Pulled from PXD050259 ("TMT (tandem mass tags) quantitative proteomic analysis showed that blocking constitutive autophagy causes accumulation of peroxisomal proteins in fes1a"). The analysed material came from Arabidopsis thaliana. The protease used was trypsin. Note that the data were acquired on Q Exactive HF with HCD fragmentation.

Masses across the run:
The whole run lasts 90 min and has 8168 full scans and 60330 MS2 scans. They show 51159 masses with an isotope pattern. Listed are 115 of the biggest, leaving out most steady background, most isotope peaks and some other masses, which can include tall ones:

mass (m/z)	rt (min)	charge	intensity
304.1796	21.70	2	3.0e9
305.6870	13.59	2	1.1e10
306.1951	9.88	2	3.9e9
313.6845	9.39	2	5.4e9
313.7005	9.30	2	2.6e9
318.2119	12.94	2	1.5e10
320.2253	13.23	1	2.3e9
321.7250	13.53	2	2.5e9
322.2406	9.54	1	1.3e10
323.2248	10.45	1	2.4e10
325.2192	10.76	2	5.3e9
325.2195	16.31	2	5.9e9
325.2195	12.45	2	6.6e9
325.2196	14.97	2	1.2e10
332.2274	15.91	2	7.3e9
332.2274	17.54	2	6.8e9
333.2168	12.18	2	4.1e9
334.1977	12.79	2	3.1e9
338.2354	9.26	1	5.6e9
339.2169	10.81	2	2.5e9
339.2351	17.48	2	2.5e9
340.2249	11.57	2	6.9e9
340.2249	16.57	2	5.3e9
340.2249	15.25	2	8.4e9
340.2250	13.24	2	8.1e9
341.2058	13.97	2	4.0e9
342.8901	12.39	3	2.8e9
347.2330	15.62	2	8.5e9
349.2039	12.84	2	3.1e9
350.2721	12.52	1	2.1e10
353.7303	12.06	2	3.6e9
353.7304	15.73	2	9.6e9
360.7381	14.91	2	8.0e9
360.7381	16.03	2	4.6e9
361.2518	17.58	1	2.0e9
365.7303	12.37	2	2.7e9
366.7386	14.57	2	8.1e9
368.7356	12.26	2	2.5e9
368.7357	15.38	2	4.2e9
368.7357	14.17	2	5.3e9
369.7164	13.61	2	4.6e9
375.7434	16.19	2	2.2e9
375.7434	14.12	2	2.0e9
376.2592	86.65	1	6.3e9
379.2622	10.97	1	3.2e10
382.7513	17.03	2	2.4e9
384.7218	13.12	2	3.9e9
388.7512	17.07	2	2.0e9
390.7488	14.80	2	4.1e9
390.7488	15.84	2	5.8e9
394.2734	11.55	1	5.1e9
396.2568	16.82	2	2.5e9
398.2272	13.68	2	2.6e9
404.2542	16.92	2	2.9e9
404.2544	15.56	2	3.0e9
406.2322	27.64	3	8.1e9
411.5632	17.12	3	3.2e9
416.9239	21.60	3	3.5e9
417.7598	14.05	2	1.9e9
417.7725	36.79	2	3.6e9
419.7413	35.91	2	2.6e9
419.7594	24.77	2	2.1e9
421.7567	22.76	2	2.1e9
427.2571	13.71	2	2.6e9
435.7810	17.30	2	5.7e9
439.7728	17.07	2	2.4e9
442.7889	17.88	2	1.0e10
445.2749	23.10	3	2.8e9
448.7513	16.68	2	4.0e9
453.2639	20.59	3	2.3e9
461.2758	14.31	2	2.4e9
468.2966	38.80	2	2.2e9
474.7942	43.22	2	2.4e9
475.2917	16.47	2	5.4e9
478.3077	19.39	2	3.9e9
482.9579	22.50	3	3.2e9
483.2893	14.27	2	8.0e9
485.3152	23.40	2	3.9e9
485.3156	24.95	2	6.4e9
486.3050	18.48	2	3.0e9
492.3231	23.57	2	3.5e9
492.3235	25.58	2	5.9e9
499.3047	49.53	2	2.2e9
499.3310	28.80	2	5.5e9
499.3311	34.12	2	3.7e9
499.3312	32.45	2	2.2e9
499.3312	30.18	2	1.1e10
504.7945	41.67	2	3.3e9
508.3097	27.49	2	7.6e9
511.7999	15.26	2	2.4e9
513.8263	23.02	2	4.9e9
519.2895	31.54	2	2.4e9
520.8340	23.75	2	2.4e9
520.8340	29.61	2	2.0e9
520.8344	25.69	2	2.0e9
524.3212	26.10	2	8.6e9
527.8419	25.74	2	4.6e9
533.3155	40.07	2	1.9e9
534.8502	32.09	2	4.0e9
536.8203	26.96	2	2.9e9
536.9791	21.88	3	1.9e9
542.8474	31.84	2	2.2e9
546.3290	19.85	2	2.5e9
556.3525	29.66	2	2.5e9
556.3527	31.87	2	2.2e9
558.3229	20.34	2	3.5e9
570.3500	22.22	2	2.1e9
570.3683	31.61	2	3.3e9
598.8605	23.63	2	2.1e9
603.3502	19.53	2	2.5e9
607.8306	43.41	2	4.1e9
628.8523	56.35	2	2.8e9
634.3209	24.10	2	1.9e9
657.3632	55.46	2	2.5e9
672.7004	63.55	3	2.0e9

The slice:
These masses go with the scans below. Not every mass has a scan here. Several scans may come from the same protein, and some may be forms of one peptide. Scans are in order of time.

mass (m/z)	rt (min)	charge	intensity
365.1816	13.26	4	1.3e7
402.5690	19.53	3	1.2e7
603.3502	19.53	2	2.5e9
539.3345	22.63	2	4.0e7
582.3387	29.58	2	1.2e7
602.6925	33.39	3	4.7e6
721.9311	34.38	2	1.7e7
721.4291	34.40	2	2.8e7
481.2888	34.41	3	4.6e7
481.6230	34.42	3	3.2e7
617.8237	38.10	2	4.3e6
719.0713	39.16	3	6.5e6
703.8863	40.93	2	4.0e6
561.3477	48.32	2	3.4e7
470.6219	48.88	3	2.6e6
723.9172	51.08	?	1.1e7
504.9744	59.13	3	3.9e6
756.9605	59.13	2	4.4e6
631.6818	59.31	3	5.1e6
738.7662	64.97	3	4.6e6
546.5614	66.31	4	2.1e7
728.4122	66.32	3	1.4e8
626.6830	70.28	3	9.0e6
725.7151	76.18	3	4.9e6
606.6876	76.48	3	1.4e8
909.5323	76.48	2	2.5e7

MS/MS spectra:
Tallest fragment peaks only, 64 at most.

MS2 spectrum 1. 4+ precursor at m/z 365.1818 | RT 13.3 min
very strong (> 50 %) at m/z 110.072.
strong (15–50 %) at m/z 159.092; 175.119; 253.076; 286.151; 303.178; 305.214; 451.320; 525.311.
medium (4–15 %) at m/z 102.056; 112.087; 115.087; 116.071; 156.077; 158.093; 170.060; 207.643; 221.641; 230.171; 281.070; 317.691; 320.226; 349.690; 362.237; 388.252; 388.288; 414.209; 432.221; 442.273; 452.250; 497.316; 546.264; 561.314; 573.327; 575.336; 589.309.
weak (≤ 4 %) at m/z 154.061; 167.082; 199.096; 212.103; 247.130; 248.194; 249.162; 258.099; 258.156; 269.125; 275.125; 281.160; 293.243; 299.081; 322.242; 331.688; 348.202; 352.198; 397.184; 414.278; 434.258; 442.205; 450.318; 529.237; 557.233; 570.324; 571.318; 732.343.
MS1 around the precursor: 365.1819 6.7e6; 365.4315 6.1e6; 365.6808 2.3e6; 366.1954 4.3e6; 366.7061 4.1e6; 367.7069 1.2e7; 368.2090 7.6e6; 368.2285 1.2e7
Fragment ions: 175.12 (y1 +R), 303.18 (y2 +Q), 432.22 (y3 +E), 546.26 (y4 +N), 732.34 (y5 +W), 452.25 (b1 +[+304.2071]-M[+15.9949]), 589.31 (b2 +H), 158.09 (y1-NH3), 286.15 (y2-NH3), 414.21 (y3-H2O), 529.24 (y4-NH3), 525.31 (b2-CH4SO), 561.31 (a2), 247.13 (HH-CO internal), 275.13 (HH internal), 102.06 (immonium E), 110.07 (immonium H), 112.09 (immonium R-NH3), 159.09 (immonium W), 305.21 (intact tag)
Call: [+304.2071]-M[+15.9949]HHWNEQR - confident, 99%
Source protein: hypothetical protein (AT9943_LOCUS14301, A0A7G2EYL1) (or a close relative)

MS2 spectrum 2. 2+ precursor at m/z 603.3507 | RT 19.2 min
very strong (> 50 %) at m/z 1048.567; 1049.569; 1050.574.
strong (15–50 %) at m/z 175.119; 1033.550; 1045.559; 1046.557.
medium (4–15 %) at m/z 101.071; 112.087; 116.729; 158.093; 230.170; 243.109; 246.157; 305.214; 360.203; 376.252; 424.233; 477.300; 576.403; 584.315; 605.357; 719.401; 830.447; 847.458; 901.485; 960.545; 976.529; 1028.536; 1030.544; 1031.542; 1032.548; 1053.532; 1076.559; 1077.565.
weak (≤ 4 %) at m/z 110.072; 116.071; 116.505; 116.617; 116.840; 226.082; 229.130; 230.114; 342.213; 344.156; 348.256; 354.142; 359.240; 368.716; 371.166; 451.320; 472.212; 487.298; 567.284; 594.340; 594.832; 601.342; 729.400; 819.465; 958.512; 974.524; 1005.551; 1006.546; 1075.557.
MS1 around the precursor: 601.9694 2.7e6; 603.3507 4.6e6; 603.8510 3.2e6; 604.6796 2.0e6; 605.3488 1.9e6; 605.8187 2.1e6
Fragment ions: 175.12 (y1 +R), 246.16 (y2 +A), 359.24 (y3 +L), 487.30 (y4 +Q), 601.34 (y5 +N), 729.40 (y6 +Q), 830.45 (y7 +T), 376.25 (b1 +[+304.2071]-A), 477.30 (b2 +T), 605.36 (b3 +Q), 719.40 (b4 +N), 847.46 (b5 +Q), 960.55 (b6 +L), 158.09 (y1-NH3), 229.13 (y2-NH3), 342.21 (y3-NH3), 584.32 (y5-NH3), 348.26 (a1), 819.47 (a5), 594.34 (parent-H2O++), 594.83 (parent-NH3++), 344.16 (TQN internal), 371.17 (QNQ internal), 472.21 (TQNQ internal), 101.07 (immonium Q), 112.09 (immonium R-NH3), 305.21 (intact tag)
Call: [+304.2071]-ATQNQLAR - confident, 99%
Source protein: ATP synthase subunit alpha, chloroplastic (atpA, P56757)

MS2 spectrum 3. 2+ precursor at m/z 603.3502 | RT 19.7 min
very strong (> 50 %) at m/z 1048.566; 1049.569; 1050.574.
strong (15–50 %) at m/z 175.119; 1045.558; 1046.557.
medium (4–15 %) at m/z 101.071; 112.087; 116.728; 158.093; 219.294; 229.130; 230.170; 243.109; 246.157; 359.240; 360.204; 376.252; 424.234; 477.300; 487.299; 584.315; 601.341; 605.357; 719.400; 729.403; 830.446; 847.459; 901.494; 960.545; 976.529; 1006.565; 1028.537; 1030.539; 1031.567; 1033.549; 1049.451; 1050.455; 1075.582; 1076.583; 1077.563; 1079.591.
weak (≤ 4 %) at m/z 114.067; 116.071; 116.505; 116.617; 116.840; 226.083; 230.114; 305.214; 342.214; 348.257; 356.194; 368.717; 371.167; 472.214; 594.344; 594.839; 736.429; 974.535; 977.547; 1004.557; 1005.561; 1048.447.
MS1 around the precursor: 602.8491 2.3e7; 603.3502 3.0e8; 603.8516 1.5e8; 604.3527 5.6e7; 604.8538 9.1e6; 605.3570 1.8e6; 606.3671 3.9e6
Same precursor as scan 2. Recurring here: scan 2's b6, y1, y2, y3, y4, y5, y6 and y7.
Fragment ions: 175.12 (y1 +R), 246.16 (y2 +A), 359.24 (y3 +L), 487.30 (y4 +Q), 601.34 (y5 +N), 729.40 (y6 +Q), 830.45 (y7 +T), 376.25 (b1 +[+304.2071]-A), 477.30 (b2 +T), 605.36 (b3 +Q), 719.40 (b4 +N), 847.46 (b5 +Q), 960.55 (b6 +L), 158.09 (y1-NH3), 229.13 (y2-NH3), 342.21 (y3-NH3), 584.32 (y5-NH3), 348.26 (a1), 594.34 (parent-H2O++), 594.84 (parent-NH3++), 356.19 (NQL internal), 371.17 (QNQ internal), 472.21 (TQNQ internal), 101.07 (immonium Q), 112.09 (immonium R-NH3), 305.21 (intact tag)
Call: [+304.2071]-ATQNQLAR - confident, 99%
Source protein: ATP synthase subunit alpha, chloroplastic (atpA, P56757)

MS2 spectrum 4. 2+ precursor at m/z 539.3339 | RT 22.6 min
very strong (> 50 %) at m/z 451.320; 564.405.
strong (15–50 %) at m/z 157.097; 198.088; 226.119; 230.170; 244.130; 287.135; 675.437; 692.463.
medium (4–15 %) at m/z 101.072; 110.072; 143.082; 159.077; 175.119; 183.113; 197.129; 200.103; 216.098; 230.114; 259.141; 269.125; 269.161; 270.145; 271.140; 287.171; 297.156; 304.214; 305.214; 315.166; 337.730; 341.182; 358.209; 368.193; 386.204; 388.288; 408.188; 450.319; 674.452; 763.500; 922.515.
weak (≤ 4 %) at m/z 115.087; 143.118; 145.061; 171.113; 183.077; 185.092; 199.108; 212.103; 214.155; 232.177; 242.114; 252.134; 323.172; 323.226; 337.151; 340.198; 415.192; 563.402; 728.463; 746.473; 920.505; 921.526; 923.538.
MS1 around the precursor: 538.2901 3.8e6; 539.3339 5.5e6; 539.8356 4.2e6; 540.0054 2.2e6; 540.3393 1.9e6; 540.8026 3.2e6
Fragment ions: 451.32 (y1 +K[+304.2071]), 564.41 (y2 +I), 692.46 (y3 +Q), 763.50 (y4 +A), 157.10 (b2 +VG), 244.13 (b3 +S), 315.17 (b4 +A), 386.20 (b5 +A), 674.45 (y3-H2O), 675.44 (y3-NH3), 746.47 (y4-NH3), 226.12 (b3-H2O), 297.16 (b4-H2O), 368.19 (b5-H2O), 287.17 (a4), 358.21 (a5), 115.09 (AA-CO internal), 143.08 (AA internal), 145.06 (GS internal), 159.08 (SA internal), 198.09 (GSA-H2O internal), 200.10 (AQ internal), 212.10 (SAA-H2O internal), 216.10 (GSA internal), 230.11 (SAA internal), 271.14 (AAQ internal), 287.14 (GSAA internal), 101.07 (immonium Q), 305.21 (intact tag)
Call: VGSAAQIK[+304.2071] - possible, 50%; alternatively VGSAAQLK[+304.2071] - possible, 50%
The sequence fits with Ile and with Leu.
Source protein: ATP synthase subunit alpha, chloroplastic (atpA, P56757)

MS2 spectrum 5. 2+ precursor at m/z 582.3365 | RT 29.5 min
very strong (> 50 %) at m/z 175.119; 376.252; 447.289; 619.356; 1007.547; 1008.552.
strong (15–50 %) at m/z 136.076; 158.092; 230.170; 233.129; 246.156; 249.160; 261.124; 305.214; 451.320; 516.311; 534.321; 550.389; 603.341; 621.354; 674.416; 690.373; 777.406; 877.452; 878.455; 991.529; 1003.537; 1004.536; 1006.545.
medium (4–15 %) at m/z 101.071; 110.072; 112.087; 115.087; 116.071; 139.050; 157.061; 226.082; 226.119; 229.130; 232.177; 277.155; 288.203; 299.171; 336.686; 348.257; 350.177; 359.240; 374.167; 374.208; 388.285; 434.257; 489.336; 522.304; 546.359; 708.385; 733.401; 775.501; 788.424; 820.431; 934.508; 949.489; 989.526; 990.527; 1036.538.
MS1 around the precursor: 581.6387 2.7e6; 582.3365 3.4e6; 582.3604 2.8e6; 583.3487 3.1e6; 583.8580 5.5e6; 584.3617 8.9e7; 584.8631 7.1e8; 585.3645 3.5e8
Fragment ions: 175.12 (y1 +R), 788.42 (y7), 376.25 (b1 +[+304.2071]-A), 489.34 (b2 +L), 546.36 (b3 +G), 674.42 (b4 +Q), 158.09 (y1-NH3), 374.17 (y3-NH3), 348.26 (a1), 101.07 (immonium Q), 112.09 (immonium R-NH3), 305.21 (intact tag)
Call: [+304.2071]-ALGQVSER - confident, 99%
Source protein: Malate dehydrogenase 2, cytoplasmic (MDH2, P57106)
Further peaks fit a co-eluting peptide: [+304.2071]-AASSSSAGSNPYIAR/3 at m/z 581.64, with 246.16 (y2), 359.24 (y3), 447.29 (b2), 522.30 (y4), 534.32 (b3), 619.36 (y5), 621.35 (b4), 708.39 (b5), 733.40 (y6), 820.43 (y7), 877.45 (y8)

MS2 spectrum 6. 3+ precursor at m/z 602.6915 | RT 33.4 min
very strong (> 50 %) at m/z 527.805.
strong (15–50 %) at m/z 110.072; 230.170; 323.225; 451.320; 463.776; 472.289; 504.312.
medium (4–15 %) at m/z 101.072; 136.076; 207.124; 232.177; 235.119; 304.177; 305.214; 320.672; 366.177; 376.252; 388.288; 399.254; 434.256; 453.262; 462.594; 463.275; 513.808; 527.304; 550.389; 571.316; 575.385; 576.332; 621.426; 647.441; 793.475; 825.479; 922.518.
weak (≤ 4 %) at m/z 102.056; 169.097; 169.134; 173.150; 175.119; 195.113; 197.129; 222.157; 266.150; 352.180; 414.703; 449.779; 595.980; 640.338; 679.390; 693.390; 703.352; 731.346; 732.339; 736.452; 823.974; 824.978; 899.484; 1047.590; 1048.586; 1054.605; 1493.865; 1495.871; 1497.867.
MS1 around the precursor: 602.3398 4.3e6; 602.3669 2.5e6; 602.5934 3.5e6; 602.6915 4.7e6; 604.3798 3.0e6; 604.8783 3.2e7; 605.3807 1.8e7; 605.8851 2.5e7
Fragment ions: no assignments
Call: unidentified

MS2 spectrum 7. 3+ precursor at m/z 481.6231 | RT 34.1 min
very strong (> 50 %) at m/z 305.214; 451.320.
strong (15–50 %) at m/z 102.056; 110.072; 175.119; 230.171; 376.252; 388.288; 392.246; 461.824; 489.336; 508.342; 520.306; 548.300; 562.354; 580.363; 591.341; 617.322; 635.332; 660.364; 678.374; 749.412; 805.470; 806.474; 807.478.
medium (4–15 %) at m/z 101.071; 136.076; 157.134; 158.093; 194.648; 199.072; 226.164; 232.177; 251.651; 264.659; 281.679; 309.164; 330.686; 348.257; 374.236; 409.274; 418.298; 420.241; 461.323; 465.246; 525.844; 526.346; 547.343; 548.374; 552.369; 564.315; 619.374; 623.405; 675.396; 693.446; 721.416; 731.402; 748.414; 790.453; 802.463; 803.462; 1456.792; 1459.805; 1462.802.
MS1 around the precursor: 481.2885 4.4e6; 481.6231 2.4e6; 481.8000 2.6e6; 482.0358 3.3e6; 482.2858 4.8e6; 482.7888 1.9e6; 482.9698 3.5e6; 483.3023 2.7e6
Fragment ions: 451.32 (y1 +K[+304.2071]), 226.16 (y1++), 580.36 (y2 +E), 693.45 (y3 +L), 392.25 (b1 +[+304.2071]-S), 520.31 (b2 +Q), 591.34 (b3 +A), 678.37 (b4 +S), 749.41 (b5 +A), 562.35 (y2-H2O), 281.68 (y2-H2O++), 374.24 (y4-NH3++), 660.36 (b4-H2O), 731.40 (b5-H2O), 721.42 (a5), 101.07 (immonium Q), 102.06 (immonium E), 305.21 (intact tag)
Call: [+304.2071]-SQASALEK[+304.2071] with an M+1 precursor - confident, 99%
Source protein: Malate dehydrogenase 2, cytoplasmic (MDH2, P57106)

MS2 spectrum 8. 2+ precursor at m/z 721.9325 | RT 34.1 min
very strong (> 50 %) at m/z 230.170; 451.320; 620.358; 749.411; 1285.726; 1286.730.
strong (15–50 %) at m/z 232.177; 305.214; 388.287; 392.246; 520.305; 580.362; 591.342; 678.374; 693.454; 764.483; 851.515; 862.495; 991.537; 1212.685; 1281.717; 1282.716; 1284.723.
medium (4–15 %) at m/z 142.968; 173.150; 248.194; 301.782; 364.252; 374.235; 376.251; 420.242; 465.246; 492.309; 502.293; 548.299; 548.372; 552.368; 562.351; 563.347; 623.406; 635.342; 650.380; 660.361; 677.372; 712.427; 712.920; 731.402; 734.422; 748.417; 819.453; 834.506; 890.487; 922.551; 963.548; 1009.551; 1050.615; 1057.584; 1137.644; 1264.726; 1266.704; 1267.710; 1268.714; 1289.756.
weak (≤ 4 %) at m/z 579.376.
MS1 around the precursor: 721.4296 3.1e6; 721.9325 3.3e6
Fragment ions: 451.32 (y1 +K[+304.2071]), 580.36 (y2 +E), 764.48 (y4 +AL), 851.52 (y5 +S), 922.55 (y6 +A), 1050.62 (y7 +Q), 392.25 (b1 +[+304.2071]-S), 520.31 (b2 +Q), 591.34 (b3 +A), 678.37 (b4 +S), 749.41 (b5 +A), 862.50 (b6 +L), 991.54 (b7 +E), 562.35 (y2-H2O), 374.24 (y4-NH3++), 502.29 (b2-H2O), 660.36 (b4-H2O), 731.40 (b5-H2O), 364.25 (a1), 492.31 (a2), 563.35 (a3), 650.38 (a4), 963.55 (a7), 712.43 (parent-H2O++), 712.92 (parent-NH3++), 305.21 (intact tag)
Call: [+304.2071]-SQASALEK[+304.2071] with an M+1 precursor - confident, 99%
Source protein: Malate dehydrogenase 2, cytoplasmic (MDH2, P57106)

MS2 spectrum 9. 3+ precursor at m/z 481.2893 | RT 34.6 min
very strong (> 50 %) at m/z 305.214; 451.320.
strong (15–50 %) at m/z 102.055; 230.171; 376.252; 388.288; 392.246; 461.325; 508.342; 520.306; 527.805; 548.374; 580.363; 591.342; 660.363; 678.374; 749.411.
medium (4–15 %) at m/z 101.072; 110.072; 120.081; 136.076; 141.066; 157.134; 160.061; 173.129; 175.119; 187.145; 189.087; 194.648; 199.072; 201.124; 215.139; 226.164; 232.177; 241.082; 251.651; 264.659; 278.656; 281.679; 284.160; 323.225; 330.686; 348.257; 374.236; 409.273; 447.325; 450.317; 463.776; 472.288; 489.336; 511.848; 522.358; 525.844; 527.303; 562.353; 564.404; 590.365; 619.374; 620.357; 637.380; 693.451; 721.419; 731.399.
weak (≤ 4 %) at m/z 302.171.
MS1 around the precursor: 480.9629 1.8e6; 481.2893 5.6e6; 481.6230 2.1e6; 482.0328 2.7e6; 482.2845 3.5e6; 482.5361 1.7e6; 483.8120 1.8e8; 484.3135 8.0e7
Fragment ions: 451.32 (y1 +K[+304.2071]), 226.16 (y1++), 580.36 (y2 +E), 693.45 (y3 +L), 392.25 (b1 +[+304.2071]-S), 520.31 (b2 +Q), 591.34 (b3 +A), 678.37 (b4 +S), 749.41 (b5 +A), 562.35 (y2-H2O), 281.68 (y2-H2O++), 374.24 (y4-NH3++), 660.36 (b4-H2O), 731.40 (b5-H2O), 721.42 (a5), 101.07 (immonium Q), 102.06 (immonium E), 305.21 (intact tag)
Call: [+304.2071]-SQASALEK[+304.2071] - confident, 99%
Source protein: Malate dehydrogenase 2, cytoplasmic (MDH2, P57106)

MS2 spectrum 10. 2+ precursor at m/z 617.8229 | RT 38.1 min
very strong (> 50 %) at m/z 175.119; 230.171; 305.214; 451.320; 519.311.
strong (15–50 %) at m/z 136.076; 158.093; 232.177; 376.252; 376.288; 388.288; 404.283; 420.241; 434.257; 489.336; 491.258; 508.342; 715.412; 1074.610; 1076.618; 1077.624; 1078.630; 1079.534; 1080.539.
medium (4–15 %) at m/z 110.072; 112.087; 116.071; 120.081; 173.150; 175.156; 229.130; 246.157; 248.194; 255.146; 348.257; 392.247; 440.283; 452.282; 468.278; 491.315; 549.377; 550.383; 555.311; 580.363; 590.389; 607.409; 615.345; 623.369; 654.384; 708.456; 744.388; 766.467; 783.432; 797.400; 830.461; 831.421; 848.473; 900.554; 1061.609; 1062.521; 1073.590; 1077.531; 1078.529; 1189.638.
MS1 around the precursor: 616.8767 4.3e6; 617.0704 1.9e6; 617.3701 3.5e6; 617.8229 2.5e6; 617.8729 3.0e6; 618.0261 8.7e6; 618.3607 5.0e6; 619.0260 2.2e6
Fragment ions: 175.12 (y1 +R), 246.16 (y2 +A), 491.26 (y5 +SAS), 452.28 (b1 +[+304.2071]-F), 615.35 (b2 +Y), 744.39 (b3 +E), 831.42 (b4 +S), 158.09 (y1-NH3), 229.13 (y2-NH3), 112.09 (immonium R-NH3), 120.08 (immonium F), 136.08 (immonium Y), 305.21 (intact tag)
Call: [+304.2071]-FYESASAR - confident, 99%
Source protein: B3 domain-containing transcription factor VRN1 (VRN1, Q8L3W1) (or a close relative)

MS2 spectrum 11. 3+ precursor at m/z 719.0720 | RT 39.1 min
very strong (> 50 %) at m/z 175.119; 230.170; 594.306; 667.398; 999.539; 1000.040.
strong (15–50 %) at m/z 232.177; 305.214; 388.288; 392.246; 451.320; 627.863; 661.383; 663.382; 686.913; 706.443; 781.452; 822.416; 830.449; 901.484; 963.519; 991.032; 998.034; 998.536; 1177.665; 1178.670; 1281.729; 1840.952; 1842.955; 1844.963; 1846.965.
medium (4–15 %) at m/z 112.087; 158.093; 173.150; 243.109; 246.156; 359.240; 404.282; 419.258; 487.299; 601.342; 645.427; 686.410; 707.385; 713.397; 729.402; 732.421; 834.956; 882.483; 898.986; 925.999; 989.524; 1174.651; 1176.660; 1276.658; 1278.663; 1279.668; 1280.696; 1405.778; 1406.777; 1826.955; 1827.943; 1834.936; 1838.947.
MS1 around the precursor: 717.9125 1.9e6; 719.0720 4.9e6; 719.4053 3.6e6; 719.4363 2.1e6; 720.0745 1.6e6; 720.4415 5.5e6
Compared with scan 2, the neutral mass is about 949.51 Da heavier. Recurring here: scan 2's y1, y2, y3, y4, y5, y6 and y7.
Fragment ions: 175.12 (y1 +R), 246.16 (y2 +A), 359.24 (y3 +L), 487.30 (y4 +Q), 601.34 (y5 +N), 729.40 (y6 +Q), 830.45 (y7 +T), 901.48 (y8 +A), 667.40 (y9++ +K[+304.2071]), 781.45 (y11++ +LD), 882.48 (y13++ +SD), 392.25 (b1 +[+304.2071]-S), 594.31 (b3 +SD), 707.39 (b4 +L), 822.42 (b5 +D), 627.86 (b6++ +K[+304.2071]), 663.38 (b7++ +A), 834.96 (b10++ +TQN), 898.99 (b11++ +Q), 158.09 (y1-NH3), 713.40 (parent-NH3+++), 112.09 (immonium R-NH3), 305.21 (intact tag)
Call: [+304.2071]-SSDLDK[+304.2071]ATQNQLAR - confident, 99%
Source protein: ATP synthase subunit alpha, chloroplastic (atpA, P56757)

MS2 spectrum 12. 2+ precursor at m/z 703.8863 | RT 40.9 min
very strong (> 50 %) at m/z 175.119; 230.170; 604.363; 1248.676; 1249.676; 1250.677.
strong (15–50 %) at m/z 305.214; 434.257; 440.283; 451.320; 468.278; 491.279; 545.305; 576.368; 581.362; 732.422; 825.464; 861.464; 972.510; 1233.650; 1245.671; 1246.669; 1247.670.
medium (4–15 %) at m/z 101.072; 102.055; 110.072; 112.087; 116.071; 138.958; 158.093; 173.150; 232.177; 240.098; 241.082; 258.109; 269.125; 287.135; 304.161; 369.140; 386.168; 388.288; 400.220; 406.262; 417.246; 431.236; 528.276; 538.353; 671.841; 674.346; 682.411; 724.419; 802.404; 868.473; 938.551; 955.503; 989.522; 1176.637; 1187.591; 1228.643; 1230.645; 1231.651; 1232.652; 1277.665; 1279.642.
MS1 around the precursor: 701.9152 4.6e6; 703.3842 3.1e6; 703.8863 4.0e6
Fragment ions: 175.12 (y1 +R), 304.16 (y2 +E), 417.25 (y3 +L), 545.31 (y4 +Q), 674.35 (y5 +E), 802.40 (y6 +Q), 972.51 (y8 +GI), 434.26 (b1 +[+304.2071]-E), 491.28 (b2 +G), 604.36 (b3 +I), 732.42 (b4 +Q), 861.46 (b5 +E), 989.52 (b6 +Q), 1231.65 (b8 +LE), 158.09 (y1-NH3), 287.14 (y2-NH3), 400.22 (y3-NH3), 528.28 (y4-NH3), 406.26 (a1), 576.37 (a3), 386.17 (QEQ internal), 101.07 (immonium Q), 102.06 (immonium E), 112.09 (immonium R-NH3), 305.21 (intact tag), 1232.65 (b8 iso1), 1233.65 (b8 iso2)
Call: [+304.2071]-EGIQEQLER with an M+1 precursor - confident, 99%
Source protein: ATP synthase subunit alpha, chloroplastic (atpA, P56757)

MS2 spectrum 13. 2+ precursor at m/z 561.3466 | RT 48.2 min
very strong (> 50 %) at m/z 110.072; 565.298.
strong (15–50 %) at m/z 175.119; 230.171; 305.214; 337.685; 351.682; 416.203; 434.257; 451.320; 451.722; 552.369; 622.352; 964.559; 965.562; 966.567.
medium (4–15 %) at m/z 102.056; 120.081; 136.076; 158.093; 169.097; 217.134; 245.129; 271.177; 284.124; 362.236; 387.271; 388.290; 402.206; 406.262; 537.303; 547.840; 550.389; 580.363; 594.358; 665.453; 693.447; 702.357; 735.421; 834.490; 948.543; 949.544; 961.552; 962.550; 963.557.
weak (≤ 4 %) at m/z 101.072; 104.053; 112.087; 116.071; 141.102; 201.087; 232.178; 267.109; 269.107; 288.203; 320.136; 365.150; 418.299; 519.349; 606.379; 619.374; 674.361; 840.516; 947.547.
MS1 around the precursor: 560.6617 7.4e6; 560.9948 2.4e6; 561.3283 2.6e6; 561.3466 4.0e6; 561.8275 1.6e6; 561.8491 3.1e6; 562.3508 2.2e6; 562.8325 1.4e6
Fragment ions: 175.12 (y1 +R), 288.20 (y2 +I), 387.27 (y3 +V), 406.26 (b1 +[+304.2071]-T), 519.35 (b2 +I), 606.38 (b3 +S), 735.42 (b4 +E), 834.49 (b5 +V), 158.09 (y1-NH3), 271.18 (y2-NH3), 102.06 (immonium E), 112.09 (immonium R-NH3), 305.21 (intact tag)
Call: [+304.2071]-TISEVIR - probable, 90%
Source protein: alcohol dehydrogenase (AT9943_LOCUS1960, A0A7G2DSL7)

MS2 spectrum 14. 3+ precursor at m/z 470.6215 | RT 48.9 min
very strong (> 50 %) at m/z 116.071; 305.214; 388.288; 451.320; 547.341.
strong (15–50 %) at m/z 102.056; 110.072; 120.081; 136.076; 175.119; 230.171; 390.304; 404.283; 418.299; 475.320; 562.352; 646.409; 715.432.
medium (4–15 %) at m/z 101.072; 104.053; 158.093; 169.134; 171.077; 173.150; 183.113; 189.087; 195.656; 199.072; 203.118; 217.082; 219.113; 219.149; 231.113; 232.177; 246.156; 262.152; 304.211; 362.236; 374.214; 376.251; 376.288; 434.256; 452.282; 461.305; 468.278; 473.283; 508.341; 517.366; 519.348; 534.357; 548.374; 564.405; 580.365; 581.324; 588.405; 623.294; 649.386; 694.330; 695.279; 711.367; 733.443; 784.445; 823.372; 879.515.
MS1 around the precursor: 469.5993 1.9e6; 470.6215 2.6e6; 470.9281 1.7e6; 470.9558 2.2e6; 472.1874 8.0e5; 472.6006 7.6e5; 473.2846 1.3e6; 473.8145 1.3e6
Fragment ions: 116.07 (y1 +P), 548.37 (y2 +K[+304.2071]), 418.30 (b1 +[+304.2071]-I), 547.34 (b2 +E), 646.41 (b3 +V), 733.44 (b4 +S), 374.21 (y4-NH3++), 715.43 (b4-H2O), 390.30 (a1), 519.35 (a2), 649.39 (SEK[+304.2071] internal), 102.06 (immonium E), 305.21 (intact tag)
Call: [+304.2071]-IEVSEK[+304.2071]P - confident, 99%
Source protein: hypothetical protein (AT9943_LOCUS16390, A0A7G2F2V3)

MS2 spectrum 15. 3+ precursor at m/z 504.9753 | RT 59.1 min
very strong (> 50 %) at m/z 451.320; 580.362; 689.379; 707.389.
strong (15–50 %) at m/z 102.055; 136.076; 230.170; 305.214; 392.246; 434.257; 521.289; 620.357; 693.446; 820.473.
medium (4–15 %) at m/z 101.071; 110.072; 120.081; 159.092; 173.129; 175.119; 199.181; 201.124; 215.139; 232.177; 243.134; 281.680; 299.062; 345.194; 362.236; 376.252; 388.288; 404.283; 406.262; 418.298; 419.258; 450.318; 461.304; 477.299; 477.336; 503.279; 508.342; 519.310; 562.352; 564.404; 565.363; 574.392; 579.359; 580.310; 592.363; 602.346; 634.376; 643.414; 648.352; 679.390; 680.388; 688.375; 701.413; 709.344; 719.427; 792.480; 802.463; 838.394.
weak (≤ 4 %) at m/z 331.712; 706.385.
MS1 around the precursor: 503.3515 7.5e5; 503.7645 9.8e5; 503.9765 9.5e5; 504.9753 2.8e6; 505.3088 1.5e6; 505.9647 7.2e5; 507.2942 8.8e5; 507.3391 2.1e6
Fragment ions: 451.32 (y1 +K[+304.2071]), 580.36 (y2 +E), 693.45 (y3 +L), 434.26 (b1 +[+304.2071]-E), 521.29 (b2 +S), 620.36 (b3 +V), 707.39 (b4 +S), 820.47 (b5 +L), 562.35 (y2-H2O), 281.68 (y2-H2O++), 503.28 (b2-H2O), 602.35 (b3-H2O), 689.38 (b4-H2O), 802.46 (b5-H2O), 406.26 (a1), 592.36 (a3), 679.39 (a4), 792.48 (a5), 173.13 (SL-CO internal), 201.12 (SL internal), 215.14 (LE-CO internal), 243.13 (LE internal), 102.06 (immonium E), 305.21 (intact tag)
Call: [+304.2071]-ESVSLLEK[+304.2071] - confident, 99%
Source protein: hypothetical protein (AT9943_LOCUS3775, A0A7G2E1W3)

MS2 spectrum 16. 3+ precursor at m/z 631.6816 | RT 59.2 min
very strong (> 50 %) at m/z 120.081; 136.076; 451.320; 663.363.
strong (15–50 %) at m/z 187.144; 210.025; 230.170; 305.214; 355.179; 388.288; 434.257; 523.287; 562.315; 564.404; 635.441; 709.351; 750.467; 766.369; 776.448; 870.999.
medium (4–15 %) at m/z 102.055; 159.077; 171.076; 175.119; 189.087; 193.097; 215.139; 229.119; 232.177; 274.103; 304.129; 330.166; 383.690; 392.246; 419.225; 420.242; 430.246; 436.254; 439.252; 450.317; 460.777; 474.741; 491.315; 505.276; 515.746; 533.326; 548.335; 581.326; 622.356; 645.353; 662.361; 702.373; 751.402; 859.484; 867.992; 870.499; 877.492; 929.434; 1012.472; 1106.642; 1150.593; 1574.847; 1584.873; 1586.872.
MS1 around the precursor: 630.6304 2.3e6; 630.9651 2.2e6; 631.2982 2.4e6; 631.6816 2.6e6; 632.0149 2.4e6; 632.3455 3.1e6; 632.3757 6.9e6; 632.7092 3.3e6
Fragment ions: 451.32 (y1 +K[+304.2071]), 564.40 (y2 +L), 635.44 (y3 +A), 750.47 (y4 +D), 434.26 (b1 +[+304.2071]-E), 562.32 (b2 +Q), 709.35 (b3 +M[+15.9949]), 766.37 (b4 +G), 929.43 (b5 +Y), 645.35 (b3-CH4SO), 702.37 (b4-CH4SO), 1012.47 (b6-H2O), 330.17 (TID internal), 102.06 (immonium E), 136.08 (immonium Y), 305.21 (intact tag)
Call: [+304.2071]-EQM[+15.9949]GYTIDALK[+304.2071] - confident, 99%
Source protein: Probable mitochondrial-processing peptidase subunit alpha-2, chloroplastic/mitochondrial (MPPalpha2, O04308)

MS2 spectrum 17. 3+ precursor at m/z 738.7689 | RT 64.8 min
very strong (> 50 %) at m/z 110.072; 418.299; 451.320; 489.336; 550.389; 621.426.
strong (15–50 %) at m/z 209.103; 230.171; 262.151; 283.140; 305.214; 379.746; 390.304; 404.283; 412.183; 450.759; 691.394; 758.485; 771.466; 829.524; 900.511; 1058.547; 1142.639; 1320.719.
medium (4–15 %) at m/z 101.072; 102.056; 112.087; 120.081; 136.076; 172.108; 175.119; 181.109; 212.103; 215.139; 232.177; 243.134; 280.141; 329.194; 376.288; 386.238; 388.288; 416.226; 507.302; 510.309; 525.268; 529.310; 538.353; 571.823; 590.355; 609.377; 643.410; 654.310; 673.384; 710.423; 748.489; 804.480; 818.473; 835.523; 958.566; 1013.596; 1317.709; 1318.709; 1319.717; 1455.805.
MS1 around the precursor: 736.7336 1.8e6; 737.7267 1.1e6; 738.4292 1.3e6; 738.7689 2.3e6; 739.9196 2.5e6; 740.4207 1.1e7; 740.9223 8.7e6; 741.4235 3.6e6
Fragment ions: 451.32 (y1 +K[+304.2071]), 550.39 (y2 +V), 621.43 (y3 +A), 758.49 (y4 +H), 379.75 (y4++), 829.52 (y5 +A), 958.57 (y6 +E), 418.30 (b1 +[+304.2071]-L), 489.34 (b2 +A), 643.41 (b4 +PG), 771.47 (b5 +Q), 900.51 (b6 +E), 1013.60 (b7 +I), 1142.64 (b8 +E), 1455.81 (b11 +LEA), 390.30 (a1), 181.11 (AH-CO internal), 209.10 (AH internal), 215.14 (EI-CO internal), 243.13 (EI internal), 280.14 (AHA internal), 283.14 (PGQ internal), 412.18 (PGQE internal), 525.27 (PGQEI internal), 654.31 (PGQEIE internal), 101.07 (immonium Q), 102.06 (immonium E), 110.07 (immonium H), 305.21 (intact tag)
Call: [+304.2071]-LAPGQEIELEAHAVK[+304.2071] with an M+1 precursor - confident, 99%
Source protein: RNA polymerase subunit (Q8LD68)

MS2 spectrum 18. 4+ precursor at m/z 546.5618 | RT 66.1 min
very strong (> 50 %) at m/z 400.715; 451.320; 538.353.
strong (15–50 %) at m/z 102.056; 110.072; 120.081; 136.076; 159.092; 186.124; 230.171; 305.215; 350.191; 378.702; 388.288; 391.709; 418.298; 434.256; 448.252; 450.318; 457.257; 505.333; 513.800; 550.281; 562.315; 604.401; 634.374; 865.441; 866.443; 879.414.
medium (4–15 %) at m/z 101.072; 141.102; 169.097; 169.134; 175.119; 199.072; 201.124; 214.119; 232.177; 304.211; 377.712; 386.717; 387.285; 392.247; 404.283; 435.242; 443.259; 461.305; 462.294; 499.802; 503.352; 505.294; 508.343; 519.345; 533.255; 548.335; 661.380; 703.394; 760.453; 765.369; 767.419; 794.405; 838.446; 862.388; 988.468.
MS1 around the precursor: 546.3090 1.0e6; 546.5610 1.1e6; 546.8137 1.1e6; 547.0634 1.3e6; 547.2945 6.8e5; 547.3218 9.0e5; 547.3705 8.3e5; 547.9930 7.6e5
Fragment ions: 451.32 (y1 +K[+304.2071]), 538.35 (y2 +S), 434.26 (b1 +[+304.2071]-E), 562.32 (b2 +Q), 350.19 (b3++ +H), 400.72 (b4++ +T), 457.26 (b5++ +L), 513.80 (b6++ +I), 391.71 (b4-H2O++), 448.25 (b5-H2O++), 201.12 (LS internal), 101.07 (immonium Q), 102.06 (immonium E), 110.07 (immonium H), 136.08 (immonium Y), 305.22 (intact tag)
Call: [+304.2071]-EQHTLIIYDDLSK[+304.2071] - confident, 99%
Source protein: ATP synthase subunit alpha, chloroplastic (atpA, P56757)

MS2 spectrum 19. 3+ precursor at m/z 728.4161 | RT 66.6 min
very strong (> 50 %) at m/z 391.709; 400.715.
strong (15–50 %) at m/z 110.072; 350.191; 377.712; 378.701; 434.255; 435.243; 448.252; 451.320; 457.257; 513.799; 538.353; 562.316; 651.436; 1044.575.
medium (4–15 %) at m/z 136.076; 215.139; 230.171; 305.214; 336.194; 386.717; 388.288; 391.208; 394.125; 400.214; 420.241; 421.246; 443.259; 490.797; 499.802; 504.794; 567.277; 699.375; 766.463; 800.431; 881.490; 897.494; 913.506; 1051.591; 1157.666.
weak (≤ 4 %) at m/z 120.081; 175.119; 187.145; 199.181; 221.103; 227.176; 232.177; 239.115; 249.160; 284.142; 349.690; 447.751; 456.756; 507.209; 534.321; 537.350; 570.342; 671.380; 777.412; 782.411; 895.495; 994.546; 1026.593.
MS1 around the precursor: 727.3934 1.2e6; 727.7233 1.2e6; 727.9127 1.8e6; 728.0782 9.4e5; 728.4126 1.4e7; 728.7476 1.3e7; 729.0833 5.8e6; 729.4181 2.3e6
Same neutral mass as scan 18, at another charge. The peaks in common include that scan's b1, b2, b3++, b4++, b5++, b6++, y1 and y2.
Fragment ions: 451.32 (y1 +K[+304.2071]), 538.35 (y2 +S), 651.44 (y3 +L), 766.46 (y4 +D), 881.49 (y5 +D), 434.26 (b1 +[+304.2071]-E), 562.32 (b2 +Q), 699.38 (b3 +H), 350.19 (b3++), 400.72 (b4++ +T), 913.51 (b5 +L), 457.26 (b5++), 1026.59 (b6 +I), 513.80 (b6++), 570.34 (b7++ +I), 782.41 (b4-H2O), 391.71 (b4-H2O++), 895.50 (b5-H2O), 448.25 (b5-H2O++), 504.79 (b6-H2O++), 534.32 (a2), 671.38 (a3), 187.15 (TL-CO internal), 199.18 (LI-CO internal), 215.14 (TL internal), 221.10 (HT-H2O internal), 227.18 (LI internal), 239.12 (HT internal), 394.13 (YDD internal), 507.21 (IYDD internal), 110.07 (immonium H), 136.08 (immonium Y), 305.21 (intact tag)
Call: [+304.2071]-EQHTLIIYDDLSK[+304.2071] - probable, 90%
Source protein: ATP synthase subunit alpha, chloroplastic (atpA, P56757)

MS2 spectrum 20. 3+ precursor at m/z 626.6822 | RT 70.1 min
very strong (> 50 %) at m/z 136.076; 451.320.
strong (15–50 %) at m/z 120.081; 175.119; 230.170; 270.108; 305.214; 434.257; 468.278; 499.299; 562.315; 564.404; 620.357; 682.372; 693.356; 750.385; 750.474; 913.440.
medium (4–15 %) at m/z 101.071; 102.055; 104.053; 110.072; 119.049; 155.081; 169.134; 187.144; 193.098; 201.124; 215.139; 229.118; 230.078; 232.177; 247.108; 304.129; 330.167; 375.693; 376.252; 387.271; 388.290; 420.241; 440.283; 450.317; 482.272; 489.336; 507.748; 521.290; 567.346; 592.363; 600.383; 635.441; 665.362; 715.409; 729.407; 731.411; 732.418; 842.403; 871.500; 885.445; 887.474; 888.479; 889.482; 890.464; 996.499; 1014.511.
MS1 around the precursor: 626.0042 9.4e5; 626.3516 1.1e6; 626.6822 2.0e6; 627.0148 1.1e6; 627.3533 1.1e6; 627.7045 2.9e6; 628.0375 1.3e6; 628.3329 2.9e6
Fragment ions: 451.32 (y1 +K[+304.2071]), 564.40 (y2 +L), 635.44 (y3 +A), 750.47 (y4 +D), 434.26 (b1 +[+304.2071]-E), 562.32 (b2 +Q), 693.36 (b3 +M), 913.44 (b5 +GY), 665.36 (a3), 885.45 (a5), 187.14 (TI-CO internal), 201.12 (ID-CO internal), 215.14 (TI internal), 229.12 (ID internal), 330.17 (TID internal), 101.07 (immonium Q), 102.06 (immonium E), 104.05 (immonium M), 136.08 (immonium Y), 305.21 (intact tag)
Call: [+304.2071]-EQMGYTIDALK[+304.2071] with an M+1 precursor - confident, 99%
Source protein: Probable mitochondrial-processing peptidase subunit alpha-2, chloroplastic/mitochondrial (MPPalpha2, O04308)

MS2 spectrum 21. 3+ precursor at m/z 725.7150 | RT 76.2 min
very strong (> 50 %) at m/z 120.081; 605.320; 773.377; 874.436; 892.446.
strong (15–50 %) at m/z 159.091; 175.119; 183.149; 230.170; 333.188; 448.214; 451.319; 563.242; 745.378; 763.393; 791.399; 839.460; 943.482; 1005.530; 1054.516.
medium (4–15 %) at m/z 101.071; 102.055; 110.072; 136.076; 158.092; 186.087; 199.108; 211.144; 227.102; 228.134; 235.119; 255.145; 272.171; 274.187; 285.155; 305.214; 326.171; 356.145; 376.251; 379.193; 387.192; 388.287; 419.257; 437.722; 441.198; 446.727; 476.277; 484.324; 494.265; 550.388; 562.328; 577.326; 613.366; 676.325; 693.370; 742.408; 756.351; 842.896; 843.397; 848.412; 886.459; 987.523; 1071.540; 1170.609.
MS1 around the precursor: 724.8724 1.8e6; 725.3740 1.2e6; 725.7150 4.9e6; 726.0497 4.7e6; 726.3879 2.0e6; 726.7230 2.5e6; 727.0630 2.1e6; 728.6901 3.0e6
Fragment ions: 175.12 (y1 +R), 333.19 (y3 +AS), 448.21 (y4 +D), 563.24 (y5 +D), 676.33 (y6 +I), 773.38 (y7 +P), 387.19 (y7++), 886.46 (y8 +L), 943.48 (y9 +G), 1071.54 (y10 +Q), 1170.61 (y11 +V), 419.26 (b1 +[+304.2071]-N), 476.28 (b2 +G), 605.32 (b3 +E), 791.40 (b4 +W), 892.45 (b5 +T), 1005.53 (b6 +I), 158.09 (y1-NH3), 756.35 (y7-NH3), 1054.52 (y10-NH3), 874.44 (b5-H2O), 987.52 (b6-H2O), 577.33 (a3), 183.15 (LP-CO internal), 186.09 (QG internal), 211.14 (LP internal), 228.13 (VQ internal), 285.16 (VQG internal), 326.17 (PID internal), 441.20 (PIDD internal), 101.07 (immonium Q), 102.06 (immonium E), 159.09 (immonium W), 305.21 (intact tag)
Call: [+304.2071]-NGEWTIVQGLPIDDASR - confident, 99%
Source protein: Malate dehydrogenase 2, cytoplasmic (MDH2, P57106)

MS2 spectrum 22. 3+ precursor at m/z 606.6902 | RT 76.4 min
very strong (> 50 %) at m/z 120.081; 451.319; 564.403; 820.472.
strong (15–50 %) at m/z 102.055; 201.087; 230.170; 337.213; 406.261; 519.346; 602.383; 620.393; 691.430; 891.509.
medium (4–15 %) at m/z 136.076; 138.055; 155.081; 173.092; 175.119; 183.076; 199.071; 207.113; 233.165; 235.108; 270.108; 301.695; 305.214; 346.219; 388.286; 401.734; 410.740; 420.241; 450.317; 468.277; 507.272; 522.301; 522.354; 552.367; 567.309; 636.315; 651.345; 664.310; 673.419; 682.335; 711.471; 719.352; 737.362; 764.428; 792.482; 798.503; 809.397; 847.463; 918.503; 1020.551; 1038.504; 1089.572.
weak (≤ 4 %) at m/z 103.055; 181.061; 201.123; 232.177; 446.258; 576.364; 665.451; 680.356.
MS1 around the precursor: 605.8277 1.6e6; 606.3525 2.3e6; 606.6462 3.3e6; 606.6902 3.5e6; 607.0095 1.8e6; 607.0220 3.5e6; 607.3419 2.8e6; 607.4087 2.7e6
Fragment ions: 451.32 (y1 +K[+304.2071]), 564.40 (y2 +L), 711.47 (y3 +F), 798.50 (y4 +S), 406.26 (b1 +[+304.2071]-T), 519.35 (b2 +L), 620.39 (b3 +T), 691.43 (b4 +A), 820.47 (b5 +E), 891.51 (b6 +A), 1020.55 (b7 +E), 602.38 (b3-H2O), 673.42 (b4-H2O), 1089.57 (b8-H2O), 792.48 (a5), 155.08 (TA-H2O internal), 173.09 (TA internal), 183.08 (AE-H2O internal), 201.09 (AE internal), 207.11 (SF-CO internal), 235.11 (SF internal), 102.06 (immonium E), 120.08 (immonium F), 305.21 (intact tag)
Call: [+304.2071]-TLTAEAESFLK[+304.2071] - confident, 99%
Source protein: ATP synthase subunit alpha, chloroplastic (atpA, P56757)
Further peaks fit a co-eluting peptide: [+304.2071]-SDETVAM[+15.9949]IEAYLR/3 at m/z 606.65, with 175.12 (y1), 507.27 (b2), 522.30 (y4), 636.32 (b3), 651.35 (y5), 737.36 (b4), 764.43 (y6)

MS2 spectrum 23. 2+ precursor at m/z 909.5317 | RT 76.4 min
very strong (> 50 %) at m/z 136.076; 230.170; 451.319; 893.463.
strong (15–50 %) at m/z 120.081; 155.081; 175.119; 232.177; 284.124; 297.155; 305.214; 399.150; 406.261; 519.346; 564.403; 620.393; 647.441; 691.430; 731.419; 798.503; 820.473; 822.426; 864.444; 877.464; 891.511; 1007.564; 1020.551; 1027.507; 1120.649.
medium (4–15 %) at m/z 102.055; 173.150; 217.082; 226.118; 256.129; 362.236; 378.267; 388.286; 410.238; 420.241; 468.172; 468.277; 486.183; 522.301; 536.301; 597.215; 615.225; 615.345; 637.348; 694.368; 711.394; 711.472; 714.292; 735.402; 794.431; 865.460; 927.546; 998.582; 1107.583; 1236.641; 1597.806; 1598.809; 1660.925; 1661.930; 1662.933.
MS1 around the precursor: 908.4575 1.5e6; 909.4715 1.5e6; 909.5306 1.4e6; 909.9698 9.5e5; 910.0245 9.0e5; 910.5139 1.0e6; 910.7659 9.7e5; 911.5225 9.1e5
Same neutral mass as scan 22, in a different charge state and at about the same time. The peaks in common include that scan's b4, b5, b6, b7, y1, y2, y3 and y4.
Fragment ions: 451.32 (y1 +K[+304.2071]), 564.40 (y2 +L), 711.47 (y3 +F), 798.50 (y4 +S), 927.55 (y5 +E), 998.58 (y6 +A), 406.26 (b1 +[+304.2071]-T), 519.35 (b2 +L), 620.39 (b3 +T), 691.43 (b4 +A), 820.47 (b5 +E), 891.51 (b6 +A), 1020.55 (b7 +E), 1107.58 (b8 +S), 1236.64 (b9-H2O), 378.27 (a1), 102.06 (immonium E), 120.08 (immonium F), 305.21 (intact tag)
Call: [+304.2071]-TLTAEAESFLK[+304.2071] - confident, 99%
Source protein: ATP synthase subunit alpha, chloroplastic (atpA, P56757)

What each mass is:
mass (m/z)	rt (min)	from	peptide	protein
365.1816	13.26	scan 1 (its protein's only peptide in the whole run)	[+304.2071]-M[+15.9949]HHWNEQR	hypothetical protein (A0A7G2EYL1) (or a close relative) (rests on one peptide)
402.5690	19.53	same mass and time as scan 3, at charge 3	[+304.2071]-ATQNQLAR	atpA
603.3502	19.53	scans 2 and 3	[+304.2071]-ATQNQLAR	atpA
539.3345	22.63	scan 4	VGSAAQIK[+304.2071] (I or L uncertain)	atpA
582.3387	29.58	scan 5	[+304.2071]-ALGQVSER	MDH2
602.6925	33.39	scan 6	unassigned	-
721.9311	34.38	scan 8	[+304.2071]-SQASALEK[+304.2071] with an M+1 precursor	MDH2
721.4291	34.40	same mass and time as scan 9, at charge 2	[+304.2071]-SQASALEK[+304.2071]	MDH2
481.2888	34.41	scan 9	[+304.2071]-SQASALEK[+304.2071]	MDH2
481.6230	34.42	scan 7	[+304.2071]-SQASALEK[+304.2071] with an M+1 precursor	MDH2
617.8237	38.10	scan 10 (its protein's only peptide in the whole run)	[+304.2071]-FYESASAR	VRN1 (or a close relative) (rests on one peptide)
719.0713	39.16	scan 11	[+304.2071]-SSDLDK[+304.2071]ATQNQLAR	atpA
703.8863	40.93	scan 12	[+304.2071]-EGIQEQLER with an M+1 precursor	atpA
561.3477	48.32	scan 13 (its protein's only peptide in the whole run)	[+304.2071]-TISEVIR	alcohol dehydrogenase (A0A7G2DSL7) (rests on one peptide)
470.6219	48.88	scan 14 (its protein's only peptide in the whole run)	[+304.2071]-IEVSEK[+304.2071]P	hypothetical protein (A0A7G2F2V3) (rests on one peptide)
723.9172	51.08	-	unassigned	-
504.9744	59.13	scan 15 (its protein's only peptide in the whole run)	[+304.2071]-ESVSLLEK[+304.2071]	hypothetical protein (A0A7G2E1W3) (rests on one peptide)
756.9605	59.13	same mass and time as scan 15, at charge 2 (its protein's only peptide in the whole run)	[+304.2071]-ESVSLLEK[+304.2071]	hypothetical protein (A0A7G2E1W3) (rests on one peptide)
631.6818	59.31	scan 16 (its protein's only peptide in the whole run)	[+304.2071]-EQM[+15.9949]GYTIDALK[+304.2071]	MPPalpha2 (rests on one peptide)
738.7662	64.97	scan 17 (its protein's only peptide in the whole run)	[+304.2071]-LAPGQEIELEAHAVK[+304.2071] with an M+1 precursor	RNA polymerase subunit (Q8LD68) (rests on one peptide)
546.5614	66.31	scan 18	[+304.2071]-EQHTLIIYDDLSK[+304.2071]	atpA
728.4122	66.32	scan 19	[+304.2071]-EQHTLIIYDDLSK[+304.2071]	atpA
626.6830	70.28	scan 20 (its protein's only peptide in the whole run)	[+304.2071]-EQMGYTIDALK[+304.2071] with an M+1 precursor	MPPalpha2 (rests on one peptide)
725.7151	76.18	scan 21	[+304.2071]-NGEWTIVQGLPIDDASR	MDH2
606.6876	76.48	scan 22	[+304.2071]-TLTAEAESFLK[+304.2071]	atpA
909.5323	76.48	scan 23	[+304.2071]-TLTAEAESFLK[+304.2071]	atpA

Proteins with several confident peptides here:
- Scans 2, 3, 4, 11, 12, 18, 19, 22 and 23: 6 peptides of ATP synthase subunit alpha, chloroplastic (atpA, P56757). These scans cover residues 254-266, 367-374, 400-413 and 481-500 of its 507 residues.
- Scans 5, 7, 8, 9 and 21: 3 peptides of Malate dehydrogenase 2, cytoplasmic (MDH2, P57106). These scans cover residues 112-119, 164-171 and 294-310 of its 332 residues.